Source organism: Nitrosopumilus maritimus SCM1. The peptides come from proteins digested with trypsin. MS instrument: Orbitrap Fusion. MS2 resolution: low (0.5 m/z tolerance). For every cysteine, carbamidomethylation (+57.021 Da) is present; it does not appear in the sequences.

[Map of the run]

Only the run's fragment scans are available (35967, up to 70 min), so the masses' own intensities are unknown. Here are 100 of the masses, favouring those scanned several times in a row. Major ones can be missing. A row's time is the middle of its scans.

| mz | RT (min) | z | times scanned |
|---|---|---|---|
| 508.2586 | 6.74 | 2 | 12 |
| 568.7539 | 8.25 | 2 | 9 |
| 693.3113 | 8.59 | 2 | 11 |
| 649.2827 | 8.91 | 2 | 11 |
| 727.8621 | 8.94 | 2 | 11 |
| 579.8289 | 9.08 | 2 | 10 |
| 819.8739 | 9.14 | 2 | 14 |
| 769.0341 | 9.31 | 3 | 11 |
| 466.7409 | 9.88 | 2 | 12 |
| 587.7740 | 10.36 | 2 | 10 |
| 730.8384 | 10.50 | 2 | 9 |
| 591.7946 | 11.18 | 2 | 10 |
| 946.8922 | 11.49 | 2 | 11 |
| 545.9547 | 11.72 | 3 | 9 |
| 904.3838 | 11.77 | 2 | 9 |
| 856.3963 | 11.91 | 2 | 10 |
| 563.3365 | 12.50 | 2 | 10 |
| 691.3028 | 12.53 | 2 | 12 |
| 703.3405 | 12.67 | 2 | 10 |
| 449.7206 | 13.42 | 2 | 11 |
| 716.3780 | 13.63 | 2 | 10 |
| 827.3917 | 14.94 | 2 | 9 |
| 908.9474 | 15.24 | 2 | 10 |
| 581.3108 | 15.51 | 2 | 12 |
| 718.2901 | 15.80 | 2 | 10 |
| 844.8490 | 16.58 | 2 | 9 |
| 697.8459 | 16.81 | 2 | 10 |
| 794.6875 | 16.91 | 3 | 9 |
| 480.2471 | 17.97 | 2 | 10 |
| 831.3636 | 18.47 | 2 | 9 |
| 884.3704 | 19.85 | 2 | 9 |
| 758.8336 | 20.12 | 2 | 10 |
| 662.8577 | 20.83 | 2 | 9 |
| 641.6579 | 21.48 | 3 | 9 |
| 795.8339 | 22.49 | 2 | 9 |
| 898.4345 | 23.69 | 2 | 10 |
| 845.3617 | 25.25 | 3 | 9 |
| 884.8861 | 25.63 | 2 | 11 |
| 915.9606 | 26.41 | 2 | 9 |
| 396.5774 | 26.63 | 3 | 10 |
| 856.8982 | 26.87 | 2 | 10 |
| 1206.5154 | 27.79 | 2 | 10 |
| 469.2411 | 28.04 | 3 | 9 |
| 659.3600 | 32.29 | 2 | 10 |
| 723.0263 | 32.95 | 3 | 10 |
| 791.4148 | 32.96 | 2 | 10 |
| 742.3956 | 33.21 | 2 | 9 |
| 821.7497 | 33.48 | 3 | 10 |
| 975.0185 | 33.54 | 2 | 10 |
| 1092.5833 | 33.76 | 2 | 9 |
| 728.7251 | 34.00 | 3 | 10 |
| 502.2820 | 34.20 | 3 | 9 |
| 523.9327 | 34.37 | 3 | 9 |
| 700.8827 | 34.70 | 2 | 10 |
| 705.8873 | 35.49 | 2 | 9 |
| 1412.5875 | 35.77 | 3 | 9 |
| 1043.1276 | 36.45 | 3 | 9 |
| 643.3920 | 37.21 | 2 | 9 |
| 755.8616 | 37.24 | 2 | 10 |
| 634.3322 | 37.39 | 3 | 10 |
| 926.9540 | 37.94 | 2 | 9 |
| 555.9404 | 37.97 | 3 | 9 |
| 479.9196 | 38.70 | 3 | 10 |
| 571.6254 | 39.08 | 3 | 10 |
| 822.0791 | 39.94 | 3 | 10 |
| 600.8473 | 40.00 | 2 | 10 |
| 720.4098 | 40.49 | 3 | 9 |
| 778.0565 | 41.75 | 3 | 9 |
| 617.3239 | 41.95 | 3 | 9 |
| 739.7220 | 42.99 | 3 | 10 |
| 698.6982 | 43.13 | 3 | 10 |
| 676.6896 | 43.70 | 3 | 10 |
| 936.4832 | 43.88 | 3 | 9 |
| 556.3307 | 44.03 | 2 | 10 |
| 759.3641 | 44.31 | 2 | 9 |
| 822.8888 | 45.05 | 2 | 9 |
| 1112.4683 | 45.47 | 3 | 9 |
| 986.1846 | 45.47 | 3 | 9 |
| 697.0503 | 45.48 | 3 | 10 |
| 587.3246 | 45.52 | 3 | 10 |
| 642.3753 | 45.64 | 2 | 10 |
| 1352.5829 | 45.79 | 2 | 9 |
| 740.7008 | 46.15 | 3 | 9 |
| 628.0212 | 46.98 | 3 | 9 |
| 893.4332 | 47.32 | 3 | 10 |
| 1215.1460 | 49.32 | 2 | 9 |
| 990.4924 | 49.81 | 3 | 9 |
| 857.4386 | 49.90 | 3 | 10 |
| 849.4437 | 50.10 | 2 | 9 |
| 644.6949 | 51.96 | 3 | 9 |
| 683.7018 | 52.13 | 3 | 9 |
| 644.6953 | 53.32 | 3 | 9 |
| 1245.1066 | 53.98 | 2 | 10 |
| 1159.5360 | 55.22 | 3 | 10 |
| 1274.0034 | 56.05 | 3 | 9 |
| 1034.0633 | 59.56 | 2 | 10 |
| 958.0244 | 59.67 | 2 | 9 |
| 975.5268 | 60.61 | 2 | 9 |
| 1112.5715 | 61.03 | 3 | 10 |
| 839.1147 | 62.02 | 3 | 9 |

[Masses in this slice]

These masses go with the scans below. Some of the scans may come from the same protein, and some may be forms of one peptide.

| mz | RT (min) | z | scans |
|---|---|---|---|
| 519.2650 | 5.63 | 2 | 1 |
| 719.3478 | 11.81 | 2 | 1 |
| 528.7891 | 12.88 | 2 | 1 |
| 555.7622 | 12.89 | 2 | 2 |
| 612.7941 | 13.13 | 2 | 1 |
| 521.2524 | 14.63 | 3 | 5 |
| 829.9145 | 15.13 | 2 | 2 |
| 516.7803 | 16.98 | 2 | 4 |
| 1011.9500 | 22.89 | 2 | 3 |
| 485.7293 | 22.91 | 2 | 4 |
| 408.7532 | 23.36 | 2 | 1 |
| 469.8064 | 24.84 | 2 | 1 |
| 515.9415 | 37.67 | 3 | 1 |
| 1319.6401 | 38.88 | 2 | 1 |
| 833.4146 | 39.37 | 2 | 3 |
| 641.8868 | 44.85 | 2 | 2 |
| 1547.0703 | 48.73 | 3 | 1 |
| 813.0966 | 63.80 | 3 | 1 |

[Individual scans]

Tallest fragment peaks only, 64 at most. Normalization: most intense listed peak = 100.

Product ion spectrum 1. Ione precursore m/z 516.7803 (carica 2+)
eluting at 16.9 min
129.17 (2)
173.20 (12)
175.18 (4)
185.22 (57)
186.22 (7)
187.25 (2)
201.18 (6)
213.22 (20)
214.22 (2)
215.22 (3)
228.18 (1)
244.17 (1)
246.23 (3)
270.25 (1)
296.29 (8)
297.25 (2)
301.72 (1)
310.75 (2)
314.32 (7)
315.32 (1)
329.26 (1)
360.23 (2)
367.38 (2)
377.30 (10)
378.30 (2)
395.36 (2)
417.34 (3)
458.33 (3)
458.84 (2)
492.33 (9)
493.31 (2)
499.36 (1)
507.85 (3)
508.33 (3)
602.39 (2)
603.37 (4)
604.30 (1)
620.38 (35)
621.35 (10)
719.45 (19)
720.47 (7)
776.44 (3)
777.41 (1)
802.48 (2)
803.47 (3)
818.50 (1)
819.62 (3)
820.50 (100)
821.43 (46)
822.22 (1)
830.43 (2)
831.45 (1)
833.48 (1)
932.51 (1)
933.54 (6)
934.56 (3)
Plausible peptides:
1. VITVQDMAR - 99%
Labelled peaks:
175.18,y1
185.22,a2
213.22,b2
246.23,y2
296.29,b3-18
314.32,b3
377.30,y3
378.30,y3+i
395.36,b4-18
458.33,y8-18^2
492.33,y4
493.31,y4+i
507.85,prec-18^2
602.39,y5-18
603.37,y5-17
604.30,y5-17+i
620.38,y5
621.35,y5+i
719.45,y6
720.47,y6+i
803.47,y7-17
820.50,y7
821.43,y7+i
933.54,y8
934.56,y8+i

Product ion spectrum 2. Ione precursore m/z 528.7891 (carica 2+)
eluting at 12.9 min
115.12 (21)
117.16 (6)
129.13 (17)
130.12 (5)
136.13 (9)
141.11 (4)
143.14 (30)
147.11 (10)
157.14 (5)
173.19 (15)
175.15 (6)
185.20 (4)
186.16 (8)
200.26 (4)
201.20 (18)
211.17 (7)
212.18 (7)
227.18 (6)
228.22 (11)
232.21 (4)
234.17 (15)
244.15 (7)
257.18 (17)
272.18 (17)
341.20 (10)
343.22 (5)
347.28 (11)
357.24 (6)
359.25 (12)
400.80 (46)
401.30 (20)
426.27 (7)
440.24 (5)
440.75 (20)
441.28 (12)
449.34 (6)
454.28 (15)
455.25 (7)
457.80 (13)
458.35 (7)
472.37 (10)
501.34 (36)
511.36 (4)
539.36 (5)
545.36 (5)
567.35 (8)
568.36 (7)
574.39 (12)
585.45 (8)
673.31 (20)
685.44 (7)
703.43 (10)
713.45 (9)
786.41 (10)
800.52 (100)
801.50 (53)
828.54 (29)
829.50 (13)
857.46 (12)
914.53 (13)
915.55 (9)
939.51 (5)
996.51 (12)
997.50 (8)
Plausible peptides:
1. AANPENIISK - 99%
Labelled peaks:
115.12,a2
129.13,y1-18
143.14,b2
147.11,y1
234.17,y2
257.18,b3
343.22,y6-18^2
347.28,y3
400.80,y7^2
457.80,y8^2
574.39,y5
685.44,y6-18
703.43,y6
800.52,y7
801.50,y7+i
914.53,y8
915.55,y8+i

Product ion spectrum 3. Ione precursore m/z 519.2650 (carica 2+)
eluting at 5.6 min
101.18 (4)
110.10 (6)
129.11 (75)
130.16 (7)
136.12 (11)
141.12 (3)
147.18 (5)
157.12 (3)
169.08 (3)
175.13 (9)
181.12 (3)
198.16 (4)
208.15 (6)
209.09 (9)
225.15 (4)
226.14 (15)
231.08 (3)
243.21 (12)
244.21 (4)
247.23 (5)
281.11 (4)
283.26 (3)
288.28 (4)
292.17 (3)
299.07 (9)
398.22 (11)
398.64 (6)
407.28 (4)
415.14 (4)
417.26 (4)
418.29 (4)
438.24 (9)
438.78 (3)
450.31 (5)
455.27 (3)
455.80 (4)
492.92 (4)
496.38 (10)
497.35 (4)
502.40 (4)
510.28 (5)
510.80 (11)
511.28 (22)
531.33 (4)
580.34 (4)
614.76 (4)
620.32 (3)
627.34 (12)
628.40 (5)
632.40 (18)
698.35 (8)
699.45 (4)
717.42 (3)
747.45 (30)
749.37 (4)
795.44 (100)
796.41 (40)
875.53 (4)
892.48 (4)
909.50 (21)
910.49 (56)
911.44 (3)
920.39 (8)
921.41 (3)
Plausible peptides:
1. KNPAMGYTR - 99%
Labelled peaks:
101.18,a1
136.12,imm. Y
157.12,y1-18
175.13,y1
225.15,b2-18
226.14,b2-17
243.21,b2
398.22,y7^2
455.27,y8^2
496.38,y4
497.35,y4+i
510.28,prec-18^2
627.34,y5
628.40,y5+i
698.35,y6
699.45,y6+i
795.44,y7
796.41,y7+i
892.48,y8-17
909.50,y8

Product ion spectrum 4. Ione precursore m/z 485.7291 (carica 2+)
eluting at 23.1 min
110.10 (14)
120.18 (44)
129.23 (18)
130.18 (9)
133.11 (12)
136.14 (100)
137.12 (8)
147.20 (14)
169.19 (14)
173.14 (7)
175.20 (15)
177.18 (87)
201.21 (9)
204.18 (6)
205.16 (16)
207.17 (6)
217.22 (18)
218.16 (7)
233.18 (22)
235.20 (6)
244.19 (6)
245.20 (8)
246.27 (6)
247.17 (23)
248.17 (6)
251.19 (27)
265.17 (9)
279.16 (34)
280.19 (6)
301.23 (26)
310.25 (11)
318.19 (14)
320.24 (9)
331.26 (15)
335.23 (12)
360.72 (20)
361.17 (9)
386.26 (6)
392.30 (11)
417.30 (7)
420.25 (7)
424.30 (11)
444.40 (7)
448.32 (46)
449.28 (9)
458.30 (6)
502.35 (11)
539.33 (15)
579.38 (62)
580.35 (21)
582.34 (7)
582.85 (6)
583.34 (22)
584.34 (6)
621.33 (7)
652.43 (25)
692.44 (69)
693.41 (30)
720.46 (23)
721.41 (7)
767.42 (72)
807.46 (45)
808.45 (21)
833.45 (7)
Plausible peptides:
1. YDLMICR - 99%
Labelled peaks:
175.20,y1
251.19,a2
279.16,b2
318.19,y2-17
335.23,y2
392.30,b3
448.32,y3
449.28,y3+i
579.38,y4
580.35,y4+i
692.44,y5
693.41,y5+i
807.46,y6
808.45,y6+i

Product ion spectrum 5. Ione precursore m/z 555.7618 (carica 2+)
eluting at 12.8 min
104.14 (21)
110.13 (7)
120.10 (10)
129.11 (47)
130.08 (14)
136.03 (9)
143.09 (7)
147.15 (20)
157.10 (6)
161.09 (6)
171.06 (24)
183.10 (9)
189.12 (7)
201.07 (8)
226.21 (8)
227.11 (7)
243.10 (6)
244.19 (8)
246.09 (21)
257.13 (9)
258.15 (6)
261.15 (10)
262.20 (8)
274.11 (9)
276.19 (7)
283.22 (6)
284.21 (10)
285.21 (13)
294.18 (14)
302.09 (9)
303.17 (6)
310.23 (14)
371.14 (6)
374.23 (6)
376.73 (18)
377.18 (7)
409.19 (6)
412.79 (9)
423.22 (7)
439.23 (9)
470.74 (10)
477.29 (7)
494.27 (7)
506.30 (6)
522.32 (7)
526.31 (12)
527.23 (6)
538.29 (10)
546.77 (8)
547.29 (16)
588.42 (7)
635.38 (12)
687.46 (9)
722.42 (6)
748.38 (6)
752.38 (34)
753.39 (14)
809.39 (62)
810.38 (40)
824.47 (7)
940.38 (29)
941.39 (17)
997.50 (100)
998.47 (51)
Plausible peptides:
1. IGMGPESYEK - 99%
Labelled peaks:
104.14,imm. M
129.11,y1-18
136.03,imm. Y
143.09,a2
147.15,y1
171.06,b2
274.11,a3
276.19,y2
284.21,b3-18
302.09,b3
376.73,y6^2
439.23,y3
470.74,y8^2
526.31,y4
546.77,prec-18^2
752.38,y6
753.39,y6+i
809.39,y7
810.38,y7+i
940.38,y8
941.39,y8+i
997.50,y9
998.47,y9+i

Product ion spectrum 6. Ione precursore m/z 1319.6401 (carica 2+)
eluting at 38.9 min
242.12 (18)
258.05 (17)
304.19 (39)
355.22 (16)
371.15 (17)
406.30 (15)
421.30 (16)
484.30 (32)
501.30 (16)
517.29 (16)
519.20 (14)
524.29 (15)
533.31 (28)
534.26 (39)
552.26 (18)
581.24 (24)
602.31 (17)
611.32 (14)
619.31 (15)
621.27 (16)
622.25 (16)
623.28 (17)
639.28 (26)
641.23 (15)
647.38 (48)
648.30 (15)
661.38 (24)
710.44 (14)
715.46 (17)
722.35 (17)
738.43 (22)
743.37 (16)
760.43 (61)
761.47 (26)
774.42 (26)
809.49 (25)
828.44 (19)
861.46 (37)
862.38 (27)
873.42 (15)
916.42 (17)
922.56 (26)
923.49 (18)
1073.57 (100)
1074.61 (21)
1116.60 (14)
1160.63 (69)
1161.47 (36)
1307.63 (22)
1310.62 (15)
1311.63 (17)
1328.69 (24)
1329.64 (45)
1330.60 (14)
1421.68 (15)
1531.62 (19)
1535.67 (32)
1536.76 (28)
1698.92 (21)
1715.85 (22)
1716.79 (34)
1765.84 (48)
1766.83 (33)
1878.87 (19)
Plausible peptides:
1. ILQEYLITENNFSPDSLQNDER - 99%
Labelled peaks:
304.19,y2
355.22,b3
484.30,b4
533.31,y4
619.31,a5
647.38,b5
648.30,b5+i
661.38,y5
743.37,b6-17
760.43,b6
761.47,b6+i
774.42,y6
861.46,y7
873.42,b7
1073.57,y9
1074.61,y9+i
1160.63,y10
1161.47,y10+i
1307.63,y11
1310.62,prec-18^2
1421.68,y12
1535.67,y13
1536.76,y13+i
1765.84,y15
1766.83,y15+i
1878.87,y16

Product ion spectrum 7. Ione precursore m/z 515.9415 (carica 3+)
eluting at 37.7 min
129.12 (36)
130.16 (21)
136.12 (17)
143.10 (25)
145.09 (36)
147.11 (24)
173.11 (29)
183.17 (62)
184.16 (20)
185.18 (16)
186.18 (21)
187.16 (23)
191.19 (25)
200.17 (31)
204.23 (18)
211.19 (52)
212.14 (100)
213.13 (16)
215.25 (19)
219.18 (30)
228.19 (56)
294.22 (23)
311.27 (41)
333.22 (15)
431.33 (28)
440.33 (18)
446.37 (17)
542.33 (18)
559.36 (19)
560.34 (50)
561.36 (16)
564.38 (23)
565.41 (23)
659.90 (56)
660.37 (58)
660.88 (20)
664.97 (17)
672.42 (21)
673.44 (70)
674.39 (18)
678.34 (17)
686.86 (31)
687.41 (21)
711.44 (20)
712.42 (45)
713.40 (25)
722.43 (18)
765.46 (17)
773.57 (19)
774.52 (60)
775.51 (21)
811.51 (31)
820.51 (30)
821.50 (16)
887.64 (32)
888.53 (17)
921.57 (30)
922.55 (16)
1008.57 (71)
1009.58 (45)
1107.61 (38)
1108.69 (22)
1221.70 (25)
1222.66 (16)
Plausible peptides:
1. LNPNVSTFIEHFK - 99%
Labelled peaks:
129.12,y1-18
147.11,y1
200.17,a2
211.19,b2-17
228.19,b2
294.22,y2
431.33,y3
440.33,y11^3
542.33,y4-18
560.34,y4
561.36,y4+i
659.90,y11^2
673.44,y5
674.39,y5+i
820.51,y6
821.50,y6+i
921.57,y7
922.55,y7+i
1008.57,y8
1009.58,y8+i
1107.61,y9
1108.69,y9+i
1221.70,y10
1222.66,y10+i

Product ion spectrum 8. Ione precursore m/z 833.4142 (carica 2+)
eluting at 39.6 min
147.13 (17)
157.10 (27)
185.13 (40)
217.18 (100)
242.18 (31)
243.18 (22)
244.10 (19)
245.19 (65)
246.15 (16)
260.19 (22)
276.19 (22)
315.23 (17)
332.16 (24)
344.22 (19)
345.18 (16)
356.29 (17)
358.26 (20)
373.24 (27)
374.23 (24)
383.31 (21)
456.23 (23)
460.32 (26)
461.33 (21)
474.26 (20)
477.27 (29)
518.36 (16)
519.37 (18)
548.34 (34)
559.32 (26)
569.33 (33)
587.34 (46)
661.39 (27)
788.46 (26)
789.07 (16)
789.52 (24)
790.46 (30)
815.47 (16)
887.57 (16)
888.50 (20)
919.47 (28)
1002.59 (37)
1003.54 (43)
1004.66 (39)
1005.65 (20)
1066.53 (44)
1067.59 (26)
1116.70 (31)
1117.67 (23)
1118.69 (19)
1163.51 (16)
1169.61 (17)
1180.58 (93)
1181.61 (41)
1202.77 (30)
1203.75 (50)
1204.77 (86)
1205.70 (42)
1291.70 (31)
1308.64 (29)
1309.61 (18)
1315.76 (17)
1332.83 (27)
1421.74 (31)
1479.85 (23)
Plausible peptides:
1. MIIQNFEELATNDK - 99%
Labelled peaks:
147.13,y1
217.18,a2
245.19,b2
358.26,b3
460.32,y8^2 or y4-17
477.27,y4
548.34,y5
661.39,y6
790.46,y7
919.47,y8
1066.53,y9
1067.59,y9+i
1163.51,y10-17
1180.58,y10
1181.61,y10+i
1308.64,y11
1309.61,y11+i
1421.74,y12

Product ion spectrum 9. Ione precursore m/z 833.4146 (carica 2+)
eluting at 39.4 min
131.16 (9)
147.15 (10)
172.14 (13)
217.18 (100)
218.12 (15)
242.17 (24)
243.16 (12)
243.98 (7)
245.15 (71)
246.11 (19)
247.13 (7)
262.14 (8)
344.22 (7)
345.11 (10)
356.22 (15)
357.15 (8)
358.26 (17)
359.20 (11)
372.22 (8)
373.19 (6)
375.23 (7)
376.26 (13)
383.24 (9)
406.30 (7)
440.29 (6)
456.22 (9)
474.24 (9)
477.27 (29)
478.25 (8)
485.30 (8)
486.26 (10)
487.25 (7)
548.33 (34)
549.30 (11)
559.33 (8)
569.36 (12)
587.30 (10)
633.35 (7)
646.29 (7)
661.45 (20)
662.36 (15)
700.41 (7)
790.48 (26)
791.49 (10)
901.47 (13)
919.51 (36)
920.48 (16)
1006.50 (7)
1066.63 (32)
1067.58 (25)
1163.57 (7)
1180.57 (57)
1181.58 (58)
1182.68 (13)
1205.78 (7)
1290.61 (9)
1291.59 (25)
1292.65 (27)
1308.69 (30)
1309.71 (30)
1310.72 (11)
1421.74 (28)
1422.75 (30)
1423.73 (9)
The same precursor as scan 8 and at about the same time. Recurring here: scan 8's y5, y6, y7, y8, y9, y10, y11 and y12.
Plausible peptides:
1. MIIQNFEELATNDK - 99%
Labelled peaks:
147.15,y1
217.18,a2
245.15,b2
262.14,y2
358.26,b3
376.26,y3
477.27,y4
478.25,y4+i
486.26,b4
548.33,y5
549.30,y5+i
661.45,y6
790.48,y7
791.49,y7+i
901.47,y8-18
919.51,y8
920.48,y8+i
1066.63,y9
1067.58,y9+i
1163.57,y10-17
1180.57,y10
1290.61,b11 or y11-18
1291.59,y11-17
1308.69,y11
1309.71,y11+i
1421.74,y12
1422.75,y12+i

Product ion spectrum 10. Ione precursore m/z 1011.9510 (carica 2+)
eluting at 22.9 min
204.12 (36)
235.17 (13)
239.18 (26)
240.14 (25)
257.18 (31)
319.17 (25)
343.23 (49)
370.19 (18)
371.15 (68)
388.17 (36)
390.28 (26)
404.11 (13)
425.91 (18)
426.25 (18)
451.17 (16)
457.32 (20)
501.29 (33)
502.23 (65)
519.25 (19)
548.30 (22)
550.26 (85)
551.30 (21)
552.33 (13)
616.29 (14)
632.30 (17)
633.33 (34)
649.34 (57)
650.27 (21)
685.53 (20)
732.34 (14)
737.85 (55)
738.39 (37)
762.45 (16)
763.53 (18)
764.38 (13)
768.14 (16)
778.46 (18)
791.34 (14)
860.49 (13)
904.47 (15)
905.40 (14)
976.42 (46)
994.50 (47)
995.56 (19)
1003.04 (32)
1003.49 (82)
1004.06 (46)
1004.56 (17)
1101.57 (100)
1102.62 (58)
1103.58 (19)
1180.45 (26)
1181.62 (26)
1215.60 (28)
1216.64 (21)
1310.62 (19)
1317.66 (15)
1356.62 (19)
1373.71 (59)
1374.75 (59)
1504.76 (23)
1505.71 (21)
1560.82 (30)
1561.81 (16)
Plausible peptides:
1. QQMMMGTNPNQIVCADGK - 99%
Labelled peaks:
204.12,y2
239.18,b2-18
257.18,b2
319.17,y3
370.19,b3-18
371.15,b3-17
388.17,b3
390.28,y4
501.29,b4-18
502.23,b4-17
519.25,b4
550.26,y5
632.30,b5-18 or y6-17
633.33,b5-17
649.34,y6
650.27,b5
762.45,y7
791.34,b7-17
904.47,b8-18
1003.04,prec-18^2
1004.56,y9
1101.57,y10
1102.62,y10+i
1215.60,y11
1216.64,y11+i
1356.62,b12-18 or y13-17
1373.71,y13
1374.75,y13+i
1504.76,y14
1505.71,y14+i

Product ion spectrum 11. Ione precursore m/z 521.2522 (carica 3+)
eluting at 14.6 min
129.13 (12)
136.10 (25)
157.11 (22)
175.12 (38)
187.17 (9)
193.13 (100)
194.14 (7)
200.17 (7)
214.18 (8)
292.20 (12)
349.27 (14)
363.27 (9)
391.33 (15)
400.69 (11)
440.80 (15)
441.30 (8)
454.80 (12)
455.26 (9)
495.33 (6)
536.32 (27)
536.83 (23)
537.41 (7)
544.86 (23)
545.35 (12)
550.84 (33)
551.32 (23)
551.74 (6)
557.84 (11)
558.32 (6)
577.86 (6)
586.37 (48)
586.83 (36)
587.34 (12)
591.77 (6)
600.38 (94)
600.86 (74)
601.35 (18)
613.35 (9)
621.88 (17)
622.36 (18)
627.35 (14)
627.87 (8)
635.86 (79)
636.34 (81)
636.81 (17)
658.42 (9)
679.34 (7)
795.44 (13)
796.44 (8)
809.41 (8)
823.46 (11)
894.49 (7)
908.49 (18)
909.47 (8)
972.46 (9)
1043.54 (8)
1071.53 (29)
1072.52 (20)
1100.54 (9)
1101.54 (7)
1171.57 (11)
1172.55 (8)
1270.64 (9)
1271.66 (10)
Plausible peptides:
1. VGGYSGHHLYQAVSS - 99%
Labelled peaks:
129.13,a2
136.10,imm. Y
157.11,b2
175.12,y2-18
193.13,y2
214.18,b3
292.20,y3
349.27,a4
363.27,y4
400.69,b11^3
454.80,b9^2
536.32,b10^2
600.38,b11^2
635.86,b12^2
658.42,b7
795.44,b8
796.44,b8+i
908.49,b9
909.47,b9+i
1071.53,b10
1072.52,b10+i
1270.64,b12

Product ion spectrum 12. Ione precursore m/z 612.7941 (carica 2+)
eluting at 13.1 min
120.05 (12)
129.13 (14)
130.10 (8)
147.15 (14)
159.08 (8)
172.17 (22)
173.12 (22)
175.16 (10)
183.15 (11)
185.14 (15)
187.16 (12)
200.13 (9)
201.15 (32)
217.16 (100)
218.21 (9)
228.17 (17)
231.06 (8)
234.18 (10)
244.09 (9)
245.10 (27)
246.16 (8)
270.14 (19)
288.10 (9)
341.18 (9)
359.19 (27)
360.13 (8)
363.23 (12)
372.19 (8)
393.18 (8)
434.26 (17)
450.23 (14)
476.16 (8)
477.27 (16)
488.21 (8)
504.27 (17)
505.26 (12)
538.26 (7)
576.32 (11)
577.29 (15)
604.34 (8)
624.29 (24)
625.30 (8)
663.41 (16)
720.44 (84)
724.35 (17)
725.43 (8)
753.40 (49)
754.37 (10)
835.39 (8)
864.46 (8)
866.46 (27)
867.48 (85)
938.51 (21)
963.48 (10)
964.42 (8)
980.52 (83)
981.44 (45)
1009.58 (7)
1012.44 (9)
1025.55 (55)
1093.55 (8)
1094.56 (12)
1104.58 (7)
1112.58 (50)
Plausible peptides:
1. MINLESSSSEK - 99%
Labelled peaks:
129.13,y1-18
147.15,y1
217.16,a2
245.10,b2
341.18,b3-18
359.19,b3
360.13,b3+i
363.23,y3
450.23,y4
538.26,y10-18^2
624.29,y6
625.30,y6+i
753.40,y7
754.37,y7+i
866.46,y8
963.48,y9-17
964.42,y9-17+i
980.52,y9
981.44,y9+i
1093.55,y10

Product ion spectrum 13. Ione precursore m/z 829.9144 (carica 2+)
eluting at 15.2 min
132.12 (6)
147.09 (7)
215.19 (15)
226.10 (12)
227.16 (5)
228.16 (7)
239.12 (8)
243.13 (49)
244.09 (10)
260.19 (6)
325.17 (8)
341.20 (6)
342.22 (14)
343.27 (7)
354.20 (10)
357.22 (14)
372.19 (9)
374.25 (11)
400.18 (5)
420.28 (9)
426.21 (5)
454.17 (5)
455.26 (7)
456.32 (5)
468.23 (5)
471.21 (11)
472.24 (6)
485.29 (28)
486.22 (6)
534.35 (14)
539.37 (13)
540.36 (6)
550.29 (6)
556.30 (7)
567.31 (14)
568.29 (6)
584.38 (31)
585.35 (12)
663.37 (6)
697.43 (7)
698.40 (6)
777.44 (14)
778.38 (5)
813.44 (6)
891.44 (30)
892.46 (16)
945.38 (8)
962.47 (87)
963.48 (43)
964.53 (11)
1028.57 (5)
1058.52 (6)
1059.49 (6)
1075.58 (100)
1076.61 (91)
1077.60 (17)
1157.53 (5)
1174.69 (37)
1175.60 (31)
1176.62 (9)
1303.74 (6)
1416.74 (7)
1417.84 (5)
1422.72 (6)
Plausible peptides:
1. IENQVIANNENCLK - 99%
Labelled peaks:
147.09,y1
215.19,a2
243.13,b2
260.19,y2
357.22,b3
420.28,y3
468.23,b4-17
485.29,b4
486.22,b4+i
534.35,y4
556.30,a5
567.31,b5-17
568.29,b5-17+i
584.38,b5
585.35,b5+i
663.37,y5
697.43,b6
777.44,y6
778.38,y6+i
891.44,y7
892.46,y7+i
945.38,y8-17
962.47,y8
963.48,y8+i
1058.52,y9-17
1075.58,y9
1157.53,y10-17
1174.69,y10
1175.60,y10+i
1416.74,y12
1417.84,y12+i

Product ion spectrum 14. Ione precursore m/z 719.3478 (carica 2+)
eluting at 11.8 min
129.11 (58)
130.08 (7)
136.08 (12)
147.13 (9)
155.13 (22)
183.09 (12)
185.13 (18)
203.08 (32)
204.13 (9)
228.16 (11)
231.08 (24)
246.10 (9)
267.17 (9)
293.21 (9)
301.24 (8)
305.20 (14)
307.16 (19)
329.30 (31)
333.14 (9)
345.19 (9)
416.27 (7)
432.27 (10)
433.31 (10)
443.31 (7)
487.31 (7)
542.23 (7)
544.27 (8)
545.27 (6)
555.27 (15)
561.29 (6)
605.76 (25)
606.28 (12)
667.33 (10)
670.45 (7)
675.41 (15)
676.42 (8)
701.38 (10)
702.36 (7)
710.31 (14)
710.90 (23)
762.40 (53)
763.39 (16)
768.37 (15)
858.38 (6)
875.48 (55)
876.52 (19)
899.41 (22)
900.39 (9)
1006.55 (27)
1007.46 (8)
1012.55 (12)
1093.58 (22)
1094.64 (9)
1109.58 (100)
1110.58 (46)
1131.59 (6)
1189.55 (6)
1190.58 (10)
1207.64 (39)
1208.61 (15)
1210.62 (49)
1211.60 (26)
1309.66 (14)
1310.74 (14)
Plausible peptides:
1. VMNSMLSNQQTGK - 99%
Labelled peaks:
129.11,y1-18
147.13,y1
203.08,a2
204.13,y2
231.08,b2
305.20,y3
329.30,y6-18^2
345.19,b3
416.27,y4-17
432.27,b4
433.31,y4
544.27,y5-17
561.29,y5
675.41,y6
710.31,prec-18^2
762.40,y7
858.38,y8-17
875.48,y8
876.52,y8+i
1006.55,y9
1007.46,y9+i
1093.58,y10
1094.64,y10+i
1189.55,y11-18
1190.58,y11-17
1207.64,y11
1208.61,y11+i

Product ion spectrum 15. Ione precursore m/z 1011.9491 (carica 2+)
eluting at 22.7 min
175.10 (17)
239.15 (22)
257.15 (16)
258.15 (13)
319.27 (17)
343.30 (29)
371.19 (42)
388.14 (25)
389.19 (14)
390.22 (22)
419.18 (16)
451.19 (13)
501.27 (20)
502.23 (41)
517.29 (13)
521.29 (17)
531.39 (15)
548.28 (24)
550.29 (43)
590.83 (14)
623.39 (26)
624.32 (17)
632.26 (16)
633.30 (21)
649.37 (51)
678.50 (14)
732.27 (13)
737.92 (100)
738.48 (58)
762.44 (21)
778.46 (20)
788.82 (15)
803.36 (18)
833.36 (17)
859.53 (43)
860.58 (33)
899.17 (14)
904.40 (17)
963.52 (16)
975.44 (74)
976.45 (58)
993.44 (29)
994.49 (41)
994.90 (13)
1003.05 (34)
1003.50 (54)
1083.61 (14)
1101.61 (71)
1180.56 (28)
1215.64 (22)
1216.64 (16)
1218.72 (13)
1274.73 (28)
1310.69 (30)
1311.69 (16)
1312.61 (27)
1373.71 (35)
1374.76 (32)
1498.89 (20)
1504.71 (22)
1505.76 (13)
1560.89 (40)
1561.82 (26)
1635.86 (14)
Same precursor as scan 10 and at about the same time. Shared peaks include that scan's y4, y5, y6, y7, y10, y11, y13 and y14.
Plausible peptides:
1. QQMMMGTNPNQIVCADGK - 99%
Labelled peaks:
239.15,b2-18
257.15,b2
319.27,y3
371.19,b3-17
388.14,b3
390.22,y4
501.27,b4-18
502.23,b4-17
550.29,y5
632.26,b5-18
633.30,b5-17
649.37,y6
678.50,y13-18^2
762.44,y7
904.40,b8-18
1003.05,prec-18^2
1083.61,y10-18
1101.61,y10
1215.64,y11
1216.64,y11+i
1373.71,y13
1374.76,y13+i
1504.71,y14
1505.76,y14+i
1635.86,y15

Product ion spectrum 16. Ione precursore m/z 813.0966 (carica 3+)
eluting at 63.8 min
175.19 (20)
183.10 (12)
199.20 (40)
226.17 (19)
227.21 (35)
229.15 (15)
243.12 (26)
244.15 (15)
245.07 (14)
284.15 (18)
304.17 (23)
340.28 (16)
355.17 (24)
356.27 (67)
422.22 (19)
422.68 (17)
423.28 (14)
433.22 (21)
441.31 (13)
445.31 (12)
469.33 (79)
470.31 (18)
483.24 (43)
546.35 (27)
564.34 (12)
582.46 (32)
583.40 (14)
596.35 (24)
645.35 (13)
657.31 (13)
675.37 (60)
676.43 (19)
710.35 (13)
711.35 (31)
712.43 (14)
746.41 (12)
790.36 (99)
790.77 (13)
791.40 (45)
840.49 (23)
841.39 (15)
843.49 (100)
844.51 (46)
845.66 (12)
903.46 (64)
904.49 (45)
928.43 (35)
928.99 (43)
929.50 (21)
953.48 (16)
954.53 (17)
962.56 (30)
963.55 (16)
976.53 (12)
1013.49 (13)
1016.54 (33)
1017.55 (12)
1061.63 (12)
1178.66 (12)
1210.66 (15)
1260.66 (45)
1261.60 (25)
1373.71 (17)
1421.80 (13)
Plausible peptides:
1. LIELLPQEQIDELIDEIEER - 99%
Labelled peaks:
175.19,y1
199.20,a2
227.21,b2
304.17,y2
340.28,b6^2
356.27,b3
433.22,y3
441.31,a4
469.33,b4
470.31,b4+i
546.35,y4
564.34,b5-18 or y9-18^2
582.46,b5
583.40,b5+i
657.31,y5-18
675.37,y5
676.43,y5+i
711.35,b12^2
790.36,y6
903.46,y7
904.49,y7+i
928.43,y15^2
1016.54,y8
1017.55,y8+i
1260.66,y10
1261.60,y10+i
1373.71,y11
1421.80,b12

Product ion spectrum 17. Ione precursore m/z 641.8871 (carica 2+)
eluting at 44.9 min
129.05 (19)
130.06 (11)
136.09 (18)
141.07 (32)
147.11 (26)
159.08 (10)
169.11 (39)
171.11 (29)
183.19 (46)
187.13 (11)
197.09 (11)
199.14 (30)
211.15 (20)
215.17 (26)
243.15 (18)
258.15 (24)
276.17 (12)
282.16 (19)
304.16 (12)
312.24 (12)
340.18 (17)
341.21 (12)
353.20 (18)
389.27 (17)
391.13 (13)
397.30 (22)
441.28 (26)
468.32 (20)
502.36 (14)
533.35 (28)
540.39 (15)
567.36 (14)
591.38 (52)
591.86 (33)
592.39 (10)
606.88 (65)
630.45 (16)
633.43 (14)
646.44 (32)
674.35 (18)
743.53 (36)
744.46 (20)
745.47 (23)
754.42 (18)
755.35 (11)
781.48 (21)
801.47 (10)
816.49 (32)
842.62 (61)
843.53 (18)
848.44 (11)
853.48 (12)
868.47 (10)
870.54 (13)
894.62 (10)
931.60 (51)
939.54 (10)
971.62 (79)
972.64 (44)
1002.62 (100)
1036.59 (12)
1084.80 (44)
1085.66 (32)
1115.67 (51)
Plausible peptides:
1. TPIEVLQILEK - 99%
Labelled peaks:
129.05,y1-18
147.11,y1
171.11,a2
199.14,b2
258.15,y2-18
276.17,y2
312.24,b3
389.27,y3
441.28,b4
502.36,y4
540.39,b5
591.38,y10^2
630.45,y5
743.53,y6
744.46,y6+i
781.48,b7
842.62,y7
843.53,y7+i
894.62,b8
971.62,y8
972.64,y8+i
1084.80,y9
1085.66,y9+i

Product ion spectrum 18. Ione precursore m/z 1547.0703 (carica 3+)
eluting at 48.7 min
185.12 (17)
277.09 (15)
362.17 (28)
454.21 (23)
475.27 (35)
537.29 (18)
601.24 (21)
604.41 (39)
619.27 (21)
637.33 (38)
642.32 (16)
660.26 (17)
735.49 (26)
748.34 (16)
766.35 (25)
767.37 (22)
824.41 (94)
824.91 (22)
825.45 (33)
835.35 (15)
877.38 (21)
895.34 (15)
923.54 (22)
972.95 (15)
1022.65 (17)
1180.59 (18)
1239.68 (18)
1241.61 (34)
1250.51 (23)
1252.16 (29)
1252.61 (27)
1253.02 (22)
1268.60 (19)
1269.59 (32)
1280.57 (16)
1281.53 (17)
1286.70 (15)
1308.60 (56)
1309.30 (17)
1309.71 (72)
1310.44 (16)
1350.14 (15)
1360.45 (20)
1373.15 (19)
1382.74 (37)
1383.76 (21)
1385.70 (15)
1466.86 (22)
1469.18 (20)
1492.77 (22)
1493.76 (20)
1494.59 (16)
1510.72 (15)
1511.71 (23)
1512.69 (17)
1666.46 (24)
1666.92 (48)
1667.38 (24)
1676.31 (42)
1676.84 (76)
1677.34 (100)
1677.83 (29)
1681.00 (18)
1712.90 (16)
Plausible peptides: none found

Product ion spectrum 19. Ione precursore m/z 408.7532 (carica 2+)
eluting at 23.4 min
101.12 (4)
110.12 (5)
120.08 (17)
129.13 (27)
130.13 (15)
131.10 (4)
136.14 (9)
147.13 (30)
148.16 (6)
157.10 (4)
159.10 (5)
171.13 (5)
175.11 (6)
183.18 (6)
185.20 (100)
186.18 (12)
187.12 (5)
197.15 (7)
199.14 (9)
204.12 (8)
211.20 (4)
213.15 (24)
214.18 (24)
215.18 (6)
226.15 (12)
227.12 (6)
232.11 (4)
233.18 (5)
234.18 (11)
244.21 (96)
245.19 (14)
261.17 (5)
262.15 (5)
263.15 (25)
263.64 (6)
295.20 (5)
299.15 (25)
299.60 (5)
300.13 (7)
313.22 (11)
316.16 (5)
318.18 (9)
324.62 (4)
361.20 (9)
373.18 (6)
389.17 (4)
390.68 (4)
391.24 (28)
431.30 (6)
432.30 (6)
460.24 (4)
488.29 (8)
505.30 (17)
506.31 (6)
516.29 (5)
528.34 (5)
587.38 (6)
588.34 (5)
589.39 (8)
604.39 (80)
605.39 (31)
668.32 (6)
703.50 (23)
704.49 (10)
Plausible peptides:
1. LVVNFPK - 99%
Labelled peaks:
120.08,imm. F
129.13,y1-18
147.13,y1
185.20,a2
213.15,b2
226.15,y2-18
244.21,y2
391.24,y3
488.29,y4-17
505.30,y4
506.31,y4+i
587.38,y5-17
604.39,y5
605.39,y5+i
703.50,y6
704.49,y6+i

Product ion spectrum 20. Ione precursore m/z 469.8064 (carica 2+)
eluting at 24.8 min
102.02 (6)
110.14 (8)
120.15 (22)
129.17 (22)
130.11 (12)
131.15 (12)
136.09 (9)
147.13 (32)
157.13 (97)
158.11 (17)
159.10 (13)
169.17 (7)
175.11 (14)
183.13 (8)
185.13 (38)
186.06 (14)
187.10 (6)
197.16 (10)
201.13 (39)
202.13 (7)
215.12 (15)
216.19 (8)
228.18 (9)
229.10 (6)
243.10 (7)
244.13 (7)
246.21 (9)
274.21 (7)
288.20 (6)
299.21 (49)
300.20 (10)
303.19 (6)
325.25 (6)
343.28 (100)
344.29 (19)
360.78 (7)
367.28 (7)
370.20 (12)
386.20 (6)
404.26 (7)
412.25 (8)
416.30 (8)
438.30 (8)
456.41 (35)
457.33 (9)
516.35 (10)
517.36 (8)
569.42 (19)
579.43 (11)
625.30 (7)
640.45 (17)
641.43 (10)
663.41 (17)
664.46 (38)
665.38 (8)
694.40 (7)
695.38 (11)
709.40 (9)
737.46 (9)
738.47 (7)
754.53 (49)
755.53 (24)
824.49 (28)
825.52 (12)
Plausible peptides:
1. ALNAIIPVK - 99%
Labelled peaks:
129.17,y1-18
147.13,y1
157.13,a2
185.13,b2
228.18,y2-18
246.21,y2
299.21,b3
325.25,y3-18
343.28,y3
370.20,b4
438.30,y4-18
456.41,y4
457.33,y4+i
569.42,y5
579.43,b6-17
640.45,y6
737.46,y7-17
754.53,y7
755.53,y7+i

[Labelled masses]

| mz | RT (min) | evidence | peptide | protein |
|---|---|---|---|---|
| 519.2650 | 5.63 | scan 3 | KNPAMGYTR | Uncharacterized protein (A9A179) |
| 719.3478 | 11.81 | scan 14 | VMNSMLSNQQTGK | Uncharacterized protein (A9A2M7) |
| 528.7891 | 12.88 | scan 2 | AANPENIISK | Hydroxypyruvate reductase (A9A4M9) |
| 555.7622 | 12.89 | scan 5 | IGMGPESYEK | Sulfatase (A9A1T1) |
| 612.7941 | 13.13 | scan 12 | MINLESSSSEK | Sulfatase (A9A1T1) |
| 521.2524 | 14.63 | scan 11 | VGGYSGHHLYQAVSS | Small subunit ribosomal protein S25e (A9A2B5) |
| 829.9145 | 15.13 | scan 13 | IENQVIANNENCLK | Hydroxypyruvate reductase (A9A4M9) |
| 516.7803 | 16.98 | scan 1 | VITVQDMAR | Small subunit ribosomal protein S25e (A9A2B5) |
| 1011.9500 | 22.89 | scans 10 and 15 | QQMMMGTNPNQIVCADGK | Uncharacterized protein (A9A2M7) |
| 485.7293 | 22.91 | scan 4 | YDLMICR | Ribosomal protein S14 (A9A5I1) |
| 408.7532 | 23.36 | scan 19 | LVVNFPK | Uncharacterized protein (A9A179) |
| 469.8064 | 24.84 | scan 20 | ALNAIIPVK | Hydroxypyruvate reductase (A9A4M9) |
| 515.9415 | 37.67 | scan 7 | LNPNVSTFIEHFK | Sulfatase (A9A1T1) |
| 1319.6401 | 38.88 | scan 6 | ILQEYLITENNFSPDSLQNDER | Sulfatase (A9A1T1) |
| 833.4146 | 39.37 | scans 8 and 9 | MIIQNFEELATNDK | Hydroxypyruvate reductase (A9A4M9) |
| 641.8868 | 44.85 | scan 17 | TPIEVLQILEK | Hydroxypyruvate reductase (A9A4M9) |
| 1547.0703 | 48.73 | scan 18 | no label | - |
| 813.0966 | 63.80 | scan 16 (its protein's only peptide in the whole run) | LIELLPQEQIDELIDEIEER | Exosome protein (A9A4V5) (rests on one peptide) |

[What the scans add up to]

- Scans 1 and 11: 2 peptides of Small subunit ribosomal protein S25e (Nmar_0930, A9A2B5). These scans cover residues 56-64 and 89-103 of its 103 residues.
- Scans 2, 8, 9, 13, 17 and 20: 5 peptides of Hydroxypyruvate reductase (Nmar_1111, A9A4M9). These scans cover residues 1-14, 28-37, 74-82, 242-252 and 267-280 of its 425 residues.
- Scans 3 and 19: 2 peptides of Uncharacterized protein (Nmar_0469, A9A179). These scans cover residues 27-35 and 51-57 of its 158 residues.
- Scans 5, 6, 7 and 12: 4 peptides of Sulfatase (Nmar_0154, A9A1T1). These scans cover residues 66-88, 219-229 and 420-441 of its 454 residues.
- Scans 10, 14 and 15: 2 peptides of Uncharacterized protein (Nmar_1370, A9A2M7). These scans cover residues 36-53 and 97-109 of its 442 residues.